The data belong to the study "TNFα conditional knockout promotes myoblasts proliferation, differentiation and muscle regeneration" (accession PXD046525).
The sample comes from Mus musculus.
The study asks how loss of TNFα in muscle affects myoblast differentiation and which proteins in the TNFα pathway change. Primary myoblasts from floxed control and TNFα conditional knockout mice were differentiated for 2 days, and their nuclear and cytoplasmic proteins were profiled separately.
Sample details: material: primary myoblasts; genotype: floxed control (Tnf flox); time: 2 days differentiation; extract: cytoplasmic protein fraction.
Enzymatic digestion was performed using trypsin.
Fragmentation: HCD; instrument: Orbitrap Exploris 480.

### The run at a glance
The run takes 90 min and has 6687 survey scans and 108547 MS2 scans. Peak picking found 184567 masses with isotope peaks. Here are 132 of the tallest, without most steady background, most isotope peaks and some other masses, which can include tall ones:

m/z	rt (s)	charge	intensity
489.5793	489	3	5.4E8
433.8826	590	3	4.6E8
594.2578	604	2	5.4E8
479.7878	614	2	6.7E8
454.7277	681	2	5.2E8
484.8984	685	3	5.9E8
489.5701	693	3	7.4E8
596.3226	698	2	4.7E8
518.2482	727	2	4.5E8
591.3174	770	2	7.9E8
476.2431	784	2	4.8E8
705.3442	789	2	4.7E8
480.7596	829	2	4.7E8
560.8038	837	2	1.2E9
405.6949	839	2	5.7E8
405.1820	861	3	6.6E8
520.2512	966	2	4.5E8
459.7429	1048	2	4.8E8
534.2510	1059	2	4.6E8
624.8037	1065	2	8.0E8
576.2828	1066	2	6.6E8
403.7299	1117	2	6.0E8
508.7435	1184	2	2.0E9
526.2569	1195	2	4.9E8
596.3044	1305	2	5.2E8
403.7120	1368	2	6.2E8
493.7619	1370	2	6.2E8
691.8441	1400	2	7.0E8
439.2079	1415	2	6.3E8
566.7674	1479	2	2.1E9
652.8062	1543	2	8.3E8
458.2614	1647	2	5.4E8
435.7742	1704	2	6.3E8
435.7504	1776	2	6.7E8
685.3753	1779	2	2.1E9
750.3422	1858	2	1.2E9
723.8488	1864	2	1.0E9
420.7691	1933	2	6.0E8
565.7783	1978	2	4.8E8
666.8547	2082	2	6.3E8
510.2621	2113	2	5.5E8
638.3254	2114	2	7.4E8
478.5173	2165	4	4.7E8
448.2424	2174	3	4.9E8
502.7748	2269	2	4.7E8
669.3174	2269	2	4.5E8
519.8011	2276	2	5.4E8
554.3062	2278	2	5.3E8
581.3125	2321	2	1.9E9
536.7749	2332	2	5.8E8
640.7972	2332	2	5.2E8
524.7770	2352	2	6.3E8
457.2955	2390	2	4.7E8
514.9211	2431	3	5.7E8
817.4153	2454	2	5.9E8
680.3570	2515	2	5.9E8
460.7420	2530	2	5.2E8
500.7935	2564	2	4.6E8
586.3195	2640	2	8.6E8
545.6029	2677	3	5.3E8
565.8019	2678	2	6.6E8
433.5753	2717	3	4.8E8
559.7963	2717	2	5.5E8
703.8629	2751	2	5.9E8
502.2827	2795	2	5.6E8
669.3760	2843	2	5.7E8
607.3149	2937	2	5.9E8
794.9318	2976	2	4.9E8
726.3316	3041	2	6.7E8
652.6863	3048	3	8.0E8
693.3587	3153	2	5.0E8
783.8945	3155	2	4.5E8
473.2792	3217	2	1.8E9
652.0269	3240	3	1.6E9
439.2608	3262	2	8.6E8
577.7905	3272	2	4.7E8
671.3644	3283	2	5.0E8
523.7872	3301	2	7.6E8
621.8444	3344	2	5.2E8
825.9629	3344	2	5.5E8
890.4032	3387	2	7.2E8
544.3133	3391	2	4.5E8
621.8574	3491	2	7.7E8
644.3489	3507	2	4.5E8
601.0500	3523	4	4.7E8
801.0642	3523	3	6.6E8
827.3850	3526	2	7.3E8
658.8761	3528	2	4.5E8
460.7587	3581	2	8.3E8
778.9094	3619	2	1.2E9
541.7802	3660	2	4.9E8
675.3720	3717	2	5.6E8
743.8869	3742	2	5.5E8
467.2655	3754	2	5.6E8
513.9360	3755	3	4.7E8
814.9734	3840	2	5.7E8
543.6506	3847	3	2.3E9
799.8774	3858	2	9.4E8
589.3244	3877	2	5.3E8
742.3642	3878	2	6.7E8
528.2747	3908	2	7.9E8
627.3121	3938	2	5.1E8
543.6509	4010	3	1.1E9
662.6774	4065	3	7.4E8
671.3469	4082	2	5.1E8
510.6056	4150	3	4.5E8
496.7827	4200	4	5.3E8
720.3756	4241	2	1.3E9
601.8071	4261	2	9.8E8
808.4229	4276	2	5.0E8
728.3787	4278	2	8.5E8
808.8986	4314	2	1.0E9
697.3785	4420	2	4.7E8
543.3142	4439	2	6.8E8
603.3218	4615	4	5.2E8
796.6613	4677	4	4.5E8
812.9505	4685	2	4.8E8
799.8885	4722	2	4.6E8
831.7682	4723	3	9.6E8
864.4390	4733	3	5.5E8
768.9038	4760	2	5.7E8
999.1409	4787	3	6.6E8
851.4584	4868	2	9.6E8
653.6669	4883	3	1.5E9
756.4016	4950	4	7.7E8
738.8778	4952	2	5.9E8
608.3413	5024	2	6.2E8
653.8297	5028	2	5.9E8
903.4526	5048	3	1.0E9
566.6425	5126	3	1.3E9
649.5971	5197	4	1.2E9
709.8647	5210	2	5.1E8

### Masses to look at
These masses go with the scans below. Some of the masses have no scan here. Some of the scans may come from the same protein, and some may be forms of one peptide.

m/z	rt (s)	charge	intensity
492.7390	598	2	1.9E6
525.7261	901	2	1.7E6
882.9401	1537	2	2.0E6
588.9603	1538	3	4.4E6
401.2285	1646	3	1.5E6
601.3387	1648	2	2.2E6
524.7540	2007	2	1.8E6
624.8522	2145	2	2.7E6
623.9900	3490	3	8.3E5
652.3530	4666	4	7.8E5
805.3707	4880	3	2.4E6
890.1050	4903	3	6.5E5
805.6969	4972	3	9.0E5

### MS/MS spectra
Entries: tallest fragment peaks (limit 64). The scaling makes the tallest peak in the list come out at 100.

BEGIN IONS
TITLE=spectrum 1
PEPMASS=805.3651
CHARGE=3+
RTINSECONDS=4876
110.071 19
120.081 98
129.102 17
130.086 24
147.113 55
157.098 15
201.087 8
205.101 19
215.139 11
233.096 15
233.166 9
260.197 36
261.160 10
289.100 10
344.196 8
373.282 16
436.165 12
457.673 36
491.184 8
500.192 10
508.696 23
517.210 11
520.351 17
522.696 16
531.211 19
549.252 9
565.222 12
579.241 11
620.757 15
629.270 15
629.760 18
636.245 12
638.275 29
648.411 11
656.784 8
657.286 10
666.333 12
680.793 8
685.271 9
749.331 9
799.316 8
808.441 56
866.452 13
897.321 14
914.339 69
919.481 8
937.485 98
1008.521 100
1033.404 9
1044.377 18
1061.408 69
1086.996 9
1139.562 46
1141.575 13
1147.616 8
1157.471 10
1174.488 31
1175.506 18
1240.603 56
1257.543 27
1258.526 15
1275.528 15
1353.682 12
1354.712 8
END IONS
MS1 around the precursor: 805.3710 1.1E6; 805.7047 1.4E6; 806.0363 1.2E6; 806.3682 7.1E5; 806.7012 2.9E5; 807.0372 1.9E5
Best hit: GFHDNNNDFLTMAEC[+57.0215]QFIIK
Confidence in the match: 90%
Labelled peaks: immonium H (110.07), immonium F (120.08), y1-18 (129.10), y1-17 (130.09), y1 (147.11), int AE (201.09), b2 (205.10), int LT (215.14), int TM (233.10), int FL-28 (233.17), y2 (260.20), int FL (261.16), int C[+57.0215]Q (289.10), y3 (373.28), int C[+57.0215]QF (436.17), b8^2+ (457.67), y4 (520.35), b9-17^2+ (522.70), b9^2+ (531.21), int C[+57.0215]QFI (549.25), b10-17^2+ (579.24), b11-18^2+ (629.27), b11-17^2+ (629.76), b11^2+ (638.28), y5 (648.41), b6 (685.27), b7 (799.32), y6 (808.44), b8-17 (897.32), b8 (914.34), y7-18 (919.48), y7 (937.49), y8 (1008.52), b9-17 (1044.38), b9 (1061.41), y9 (1139.56), b10-17 (1157.47), b10 (1174.49), y10 (1240.60), b11-18 (1257.54), b11-17 (1258.53), b11 (1275.53), y11 (1353.68)

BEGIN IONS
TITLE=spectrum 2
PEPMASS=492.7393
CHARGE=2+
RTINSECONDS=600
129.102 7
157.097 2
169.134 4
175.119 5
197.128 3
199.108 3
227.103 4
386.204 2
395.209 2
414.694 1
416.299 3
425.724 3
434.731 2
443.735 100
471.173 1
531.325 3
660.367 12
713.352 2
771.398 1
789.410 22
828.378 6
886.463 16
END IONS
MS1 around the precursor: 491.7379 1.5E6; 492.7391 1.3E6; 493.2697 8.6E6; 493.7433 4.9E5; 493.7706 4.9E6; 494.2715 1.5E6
Best hit: GVDGNMHVR
Confidence in the match: 90%
Labelled peaks: a2 (129.10), b2 (157.10), y1 (175.12), y7^2+ (414.69), y6 (713.35), y7 (828.38)

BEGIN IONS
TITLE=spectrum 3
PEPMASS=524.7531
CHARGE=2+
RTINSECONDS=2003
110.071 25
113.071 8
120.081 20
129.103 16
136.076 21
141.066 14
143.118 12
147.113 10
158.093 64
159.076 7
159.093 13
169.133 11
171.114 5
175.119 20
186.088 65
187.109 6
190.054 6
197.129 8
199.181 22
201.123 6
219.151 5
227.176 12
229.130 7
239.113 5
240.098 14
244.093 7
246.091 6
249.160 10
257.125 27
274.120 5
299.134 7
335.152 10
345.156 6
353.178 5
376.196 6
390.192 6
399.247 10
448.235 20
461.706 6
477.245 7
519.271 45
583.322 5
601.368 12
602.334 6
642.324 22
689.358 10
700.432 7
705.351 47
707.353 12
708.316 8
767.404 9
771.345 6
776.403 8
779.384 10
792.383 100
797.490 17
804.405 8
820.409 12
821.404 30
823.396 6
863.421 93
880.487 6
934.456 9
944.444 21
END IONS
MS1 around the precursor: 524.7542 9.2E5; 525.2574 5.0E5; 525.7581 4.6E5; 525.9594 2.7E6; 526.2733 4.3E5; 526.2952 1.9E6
Best hit: NAASWALC[+57.0215]R
Confidence in the match: 99%
Labelled peaks: int AS-18 (141.07), a2 (158.09), int AS (159.08), immonium W (159.09), y1 (175.12), b2 (186.09), a3 (229.13), b3-18 (239.11), b3-17 (240.10), b3 (257.13), int SW (274.12), y2 (335.15), int ASW (345.16), y5^2+ (353.18), y3 (448.24), y4 (519.27), y5 (705.35), y6 (792.38), y7 (863.42), y8 (934.46)

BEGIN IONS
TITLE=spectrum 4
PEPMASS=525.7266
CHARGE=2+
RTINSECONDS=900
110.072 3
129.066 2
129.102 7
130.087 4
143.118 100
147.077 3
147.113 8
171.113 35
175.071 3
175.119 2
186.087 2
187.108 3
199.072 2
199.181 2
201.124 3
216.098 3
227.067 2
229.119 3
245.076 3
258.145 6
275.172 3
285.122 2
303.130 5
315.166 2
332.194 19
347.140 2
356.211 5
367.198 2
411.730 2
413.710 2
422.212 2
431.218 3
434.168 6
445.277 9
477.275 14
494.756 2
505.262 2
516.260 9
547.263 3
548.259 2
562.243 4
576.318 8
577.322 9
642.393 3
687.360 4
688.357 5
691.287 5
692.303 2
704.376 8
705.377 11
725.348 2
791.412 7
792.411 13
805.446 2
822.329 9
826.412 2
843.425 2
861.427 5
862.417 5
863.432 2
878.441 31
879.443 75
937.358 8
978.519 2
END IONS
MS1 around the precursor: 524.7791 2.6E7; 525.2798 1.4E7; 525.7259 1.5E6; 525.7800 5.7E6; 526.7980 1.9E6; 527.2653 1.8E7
Best hit: LDMEEEER
Confidence in the match: 90%
Labelled peaks: y1 (175.12), a2 (201.12), b2 (229.12), y4 (562.24), y5 (691.29), y6 (822.33), y7 (937.36)
Probable co-eluting peptide: AVSSQMIGQK, charge 2, m/z 524.78; its peaks: y1 (147.11), b2 (171.11), b3 (258.15), y2 (275.17), y3 (332.19), y4 (445.28), y5 (576.32), y6 (704.38), y7 (791.41), y8 (878.44)

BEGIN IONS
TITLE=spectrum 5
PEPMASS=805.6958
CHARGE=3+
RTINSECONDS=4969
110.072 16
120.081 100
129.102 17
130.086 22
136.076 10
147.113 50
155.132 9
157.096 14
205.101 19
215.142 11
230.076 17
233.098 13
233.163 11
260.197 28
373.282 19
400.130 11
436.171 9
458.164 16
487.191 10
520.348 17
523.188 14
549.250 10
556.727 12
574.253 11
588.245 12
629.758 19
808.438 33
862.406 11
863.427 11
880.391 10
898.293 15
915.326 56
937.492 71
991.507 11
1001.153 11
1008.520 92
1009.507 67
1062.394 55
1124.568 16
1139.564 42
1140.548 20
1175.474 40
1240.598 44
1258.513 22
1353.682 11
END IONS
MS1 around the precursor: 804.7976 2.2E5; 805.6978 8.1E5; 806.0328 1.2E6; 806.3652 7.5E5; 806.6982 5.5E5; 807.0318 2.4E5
Best hit: GFHDN[+0.9840]NNDFLTMAEC[+57.0215]QFIIK
Confidence in the match: 40%
Alternative assignments: GFHDNN[+0.9840]NDFLTMAEC[+57.0215]QFIIK (40%); GFHDNNN[+0.9840]DFLTMAEC[+57.0215]QFIIK (15%)
The peaks do not settle the modification site.
Labelled peaks (top candidate): immonium H (110.07), immonium F (120.08), y1-18 (129.10), y1-17 (130.09), y1 (147.11), b2 (205.10), int N[+0.9840]N (230.08), y2 (260.20), y3 (373.28), b8^2+ (458.16), y4 (520.35), b9-17^2+ (523.19), int C[+57.0215]QFI (549.25), b10^2+ (588.25), b11-18^2+ (629.76), y6 (808.44), b8-17 (898.29), b8 (915.33), y7 (937.49), y8-17 (991.51), y8 (1008.52), b9 (1062.39), y9 (1139.56), b10 (1175.47), y10 (1240.60), b11-18 (1258.51), y11 (1353.68)

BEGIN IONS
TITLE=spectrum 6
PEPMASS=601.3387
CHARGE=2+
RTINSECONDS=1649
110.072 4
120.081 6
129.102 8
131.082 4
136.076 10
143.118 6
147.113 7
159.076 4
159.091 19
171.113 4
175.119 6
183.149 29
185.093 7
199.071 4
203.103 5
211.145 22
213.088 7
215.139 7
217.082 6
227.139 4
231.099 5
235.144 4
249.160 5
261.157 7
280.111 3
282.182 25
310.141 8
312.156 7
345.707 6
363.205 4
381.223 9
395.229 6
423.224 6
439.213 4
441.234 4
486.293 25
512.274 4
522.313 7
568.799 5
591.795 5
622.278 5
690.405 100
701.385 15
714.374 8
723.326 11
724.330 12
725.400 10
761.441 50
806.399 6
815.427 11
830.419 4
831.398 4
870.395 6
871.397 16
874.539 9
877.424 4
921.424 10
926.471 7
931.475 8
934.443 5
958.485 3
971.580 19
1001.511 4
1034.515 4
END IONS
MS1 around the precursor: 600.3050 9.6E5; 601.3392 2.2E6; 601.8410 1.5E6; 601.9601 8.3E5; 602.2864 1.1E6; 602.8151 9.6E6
Best hit: ETPIAPAPHLR
Confidence in the match: 99%
Labelled peaks: immonium H (110.07), y1 (175.12), int PI-28 (183.15), a2 (203.10), int PI (211.15), b2-18 (213.09), b2 (231.10), int PIA (282.18), b3-18 (310.14), y6^2+ (345.71), y7^2+ (381.22), b4-18 (423.22), b4 (441.23), y9^2+ (486.29), b5 (512.27), y4 (522.31), y6 (690.41), y7 (761.44), y9 (971.58)

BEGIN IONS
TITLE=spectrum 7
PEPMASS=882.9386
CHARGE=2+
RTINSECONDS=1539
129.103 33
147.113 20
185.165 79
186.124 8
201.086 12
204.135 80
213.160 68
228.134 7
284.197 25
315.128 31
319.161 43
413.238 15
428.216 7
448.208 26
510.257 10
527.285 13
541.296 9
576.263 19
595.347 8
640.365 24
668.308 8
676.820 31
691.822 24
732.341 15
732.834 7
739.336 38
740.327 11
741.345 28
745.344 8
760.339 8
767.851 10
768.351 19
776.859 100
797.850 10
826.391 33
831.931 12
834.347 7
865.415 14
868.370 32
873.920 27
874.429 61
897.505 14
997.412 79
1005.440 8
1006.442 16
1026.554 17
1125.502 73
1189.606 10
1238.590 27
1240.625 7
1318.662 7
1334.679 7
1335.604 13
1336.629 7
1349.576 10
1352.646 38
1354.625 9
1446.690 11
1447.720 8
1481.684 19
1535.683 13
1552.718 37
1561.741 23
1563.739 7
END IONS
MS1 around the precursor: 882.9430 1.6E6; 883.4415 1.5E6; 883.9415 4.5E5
Best hit: LVAENLKEEYQEDGK
Confidence in the match: 99%
Labelled peaks: y1-18 (129.10), y1 (147.11), a2 (185.17), y2-18 (186.12), int AE (201.09), y2 (204.14), b2 (213.16), int NL (228.13), b3 (284.20), int AEN (315.13), y3 (319.16), b4 (413.24), int AENL (428.22), y4 (448.21), b5-17 (510.26), b5 (527.29), y5 (576.26), b6 (640.37), y11-17^2+ (668.31), y11^2+ (676.82), y12-18^2+ (732.34), y12-17^2+ (732.83), y6 (739.34), y12^2+ (741.35), y13-18^2+ (767.85), y13-17^2+ (768.35), y13^2+ (776.86), y14^2+ (826.39), y7 (868.37), parent-18^2+ (873.92), parent-17^2+ (874.43), b8 (897.51), y8 (997.41), b9 (1026.55), y9 (1125.50), b10 (1189.61), y10 (1238.59), y11-17 (1335.60), y11 (1352.65), b12 (1446.69), y12 (1481.68), y13-17 (1535.68), y13 (1552.72), b13 (1561.74)

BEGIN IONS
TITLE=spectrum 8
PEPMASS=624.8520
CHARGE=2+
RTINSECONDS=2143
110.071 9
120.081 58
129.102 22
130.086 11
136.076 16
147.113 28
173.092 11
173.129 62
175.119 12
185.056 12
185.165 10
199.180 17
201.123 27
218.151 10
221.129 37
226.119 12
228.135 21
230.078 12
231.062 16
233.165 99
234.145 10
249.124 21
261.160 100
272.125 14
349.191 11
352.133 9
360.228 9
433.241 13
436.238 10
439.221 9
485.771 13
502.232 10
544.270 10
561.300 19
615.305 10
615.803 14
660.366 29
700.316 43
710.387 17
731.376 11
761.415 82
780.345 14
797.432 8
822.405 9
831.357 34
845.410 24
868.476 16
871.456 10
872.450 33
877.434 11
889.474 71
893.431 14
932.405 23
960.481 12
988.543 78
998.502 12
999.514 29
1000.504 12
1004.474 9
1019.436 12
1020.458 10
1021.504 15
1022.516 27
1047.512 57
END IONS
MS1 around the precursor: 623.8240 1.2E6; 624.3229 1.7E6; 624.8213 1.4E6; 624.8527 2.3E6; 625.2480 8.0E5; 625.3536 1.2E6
Best hit: FLVQTVQQASK
Confidence in the match: 99%
Labelled peaks: immonium F (120.08), y1-18 (129.10), y1-17 (130.09), y1 (147.11), int TV-28 (173.13), int TV (201.12), int VQ (228.14), a2 (233.17), y2 (234.15), b2 (261.16), b3 (360.23), y4 (433.24), y8-18^2+ (436.24), y9-18^2+ (485.77), y5-17 (544.27), y5 (561.30), y6 (660.37), y7 (761.42), y8-18 (871.46), y8-17 (872.45), y8 (889.47), y9 (988.54)

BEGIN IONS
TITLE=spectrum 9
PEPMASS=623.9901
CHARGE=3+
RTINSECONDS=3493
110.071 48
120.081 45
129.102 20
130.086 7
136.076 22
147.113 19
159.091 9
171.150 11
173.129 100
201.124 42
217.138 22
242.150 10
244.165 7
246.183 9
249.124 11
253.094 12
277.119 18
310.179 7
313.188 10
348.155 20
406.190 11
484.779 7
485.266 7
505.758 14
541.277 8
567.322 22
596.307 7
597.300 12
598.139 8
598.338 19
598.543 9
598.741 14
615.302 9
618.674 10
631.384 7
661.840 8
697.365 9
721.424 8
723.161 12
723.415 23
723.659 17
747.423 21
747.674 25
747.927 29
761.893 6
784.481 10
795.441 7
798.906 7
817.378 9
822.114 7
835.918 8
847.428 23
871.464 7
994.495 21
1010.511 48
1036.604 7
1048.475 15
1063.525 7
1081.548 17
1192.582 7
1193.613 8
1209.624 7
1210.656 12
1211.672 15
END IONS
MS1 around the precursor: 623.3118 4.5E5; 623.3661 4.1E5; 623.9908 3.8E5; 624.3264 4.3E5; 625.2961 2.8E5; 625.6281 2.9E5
Best hit: TVFEALQAPACHENLVK
Confidence in the match: 99%
Labelled peaks: immonium H (110.07), immonium F (120.08), y1-18 (129.10), y1-17 (130.09), y1 (147.11), a2 (173.13), b2 (201.12), int LQ (242.15), y2 (246.18), int FE-28 (249.12), int FE (277.12), int ALQ (313.19), int FEA (348.16), y9^2+ (505.76), y10^2+ (541.28), y11-18^2+ (596.31), y12^2+ (661.84), y13^2+ (697.37), y14^2+ (761.89), y9 (1010.51), y10-18 (1063.53), y10 (1081.55), y11-17 (1192.58), y11 (1209.62)

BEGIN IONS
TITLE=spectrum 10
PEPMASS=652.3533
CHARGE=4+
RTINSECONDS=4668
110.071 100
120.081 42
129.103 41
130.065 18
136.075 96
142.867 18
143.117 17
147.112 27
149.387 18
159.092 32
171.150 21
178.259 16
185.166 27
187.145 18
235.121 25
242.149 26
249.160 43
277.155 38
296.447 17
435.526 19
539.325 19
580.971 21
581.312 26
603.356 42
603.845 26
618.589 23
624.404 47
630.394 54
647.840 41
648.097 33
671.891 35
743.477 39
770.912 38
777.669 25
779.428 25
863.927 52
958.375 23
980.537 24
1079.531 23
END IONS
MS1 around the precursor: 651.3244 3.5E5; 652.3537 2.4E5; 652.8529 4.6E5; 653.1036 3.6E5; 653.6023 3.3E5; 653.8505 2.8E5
Best hit: HPELVSSWLQSHPDLHLSLVGVR
Confidence in the match: 90%
Labelled peaks: immonium H (110.07), immonium W (159.09), b2 (235.12), int LQ (242.15), y11^2+ (603.36), y6 (630.39), parent-18^4+ (647.84), parent-17^4+ (648.10), y12^2+ (671.89), y7 (743.48), y14-17^2+ (770.91), y14^2+ (779.43), b15^2+ (863.93)

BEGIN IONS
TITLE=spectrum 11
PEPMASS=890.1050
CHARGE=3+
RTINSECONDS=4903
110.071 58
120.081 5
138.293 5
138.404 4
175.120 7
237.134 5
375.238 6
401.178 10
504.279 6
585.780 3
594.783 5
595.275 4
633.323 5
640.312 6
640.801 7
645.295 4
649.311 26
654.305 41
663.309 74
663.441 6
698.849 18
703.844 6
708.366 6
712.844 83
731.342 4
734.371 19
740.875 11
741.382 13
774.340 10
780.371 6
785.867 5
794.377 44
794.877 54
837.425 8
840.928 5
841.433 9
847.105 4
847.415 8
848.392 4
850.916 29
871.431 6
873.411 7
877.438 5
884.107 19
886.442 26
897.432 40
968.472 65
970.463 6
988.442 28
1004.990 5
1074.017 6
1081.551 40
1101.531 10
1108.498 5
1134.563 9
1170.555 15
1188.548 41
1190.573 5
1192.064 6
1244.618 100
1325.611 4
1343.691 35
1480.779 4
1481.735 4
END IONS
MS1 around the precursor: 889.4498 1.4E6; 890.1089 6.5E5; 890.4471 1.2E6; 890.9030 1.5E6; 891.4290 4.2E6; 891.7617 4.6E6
Best hit: ERDPFEVDLSHVYLAYTEESLR
Confidence in the match: 99%
Labelled peaks: immonium H (110.07), immonium F (120.08), y1 (175.12), int HV (237.13), y3 (375.24), b3 (401.18), y4 (504.28), b10-18^2+ (585.78), b10^2+ (594.78), y5 (633.32), b5 (645.30), b11-18^2+ (654.31), b11^2+ (663.31), b12-18^2+ (703.84), b12^2+ (712.84), y6 (734.37), y12^2+ (740.88), y12^2+ isotope (741.38), b6 (774.34), b13-17^2+ (785.87), b13^2+ (794.38), b13^2+ isotope (794.88), y14^2+ (840.93), y14^2+ isotope (841.43), b14^2+ (850.92), b7 (873.41), b15-18^2+ (877.44), parent-18^3+ (884.11), b15^2+ (886.44), y7 (897.43), y8 (968.47), b8 (988.44), b18-18^2+ (1074.02), y9 (1081.55), b9 (1101.53), y19^2+ (1134.56), b10-18 (1170.56), b10 (1188.55), y20^2+ (1192.06), y10 (1244.62), b11 (1325.61), y11 (1343.69)

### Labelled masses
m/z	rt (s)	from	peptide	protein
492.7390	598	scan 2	GVDGNMHVR	Kif3a
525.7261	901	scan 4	LDMEEEER	Kif3a
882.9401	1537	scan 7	LVAENLKEEYQEDGK	Ano10
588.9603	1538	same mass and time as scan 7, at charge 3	LVAENLKEEYQEDGK	Ano10
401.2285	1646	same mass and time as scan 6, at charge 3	ETPIAPAPHLR	Mid1
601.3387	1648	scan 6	ETPIAPAPHLR	Mid1
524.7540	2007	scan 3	NAASWALC[+57.0215]R	Mid1
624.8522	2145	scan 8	FLVQTVQQASK	Lxn
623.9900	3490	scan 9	TVFEALQAPACHENLVK	Ap2a2
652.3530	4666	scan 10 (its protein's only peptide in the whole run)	HPELVSSWLQSHPDLHLSLVGVR	Hemk1 (rests on one peptide)
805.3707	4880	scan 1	GFHDNNNDFLTMAEC[+57.0215]QFIIK	Ano10
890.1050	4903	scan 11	ERDPFEVDLSHVYLAYTEESLR	Kif3a
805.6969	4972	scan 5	GFHDN[+0.9840]NNDFLTMAEC[+57.0215]QFIIK (site uncertain)	Ano10

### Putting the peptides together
- Scans 1, 5 and 7: 2 peptides of Anoctamin-10 (Ano10, Q8BH79). These scans cover residues 110-129 and 642-656 of its 659 residues.
- Scans 2, 4 and 11: 3 peptides of Kinesin-like protein KIF3A (Kif3a, P28741). These scans cover residues 234-242, 439-446 and 642-663 of its 701 residues.
- Scans 3 and 6: 2 peptides of E3 ubiquitin-protein ligase Midline-1 (Mid1, O70583). These scans cover residues 584-592 and 605-615 of its 680 residues.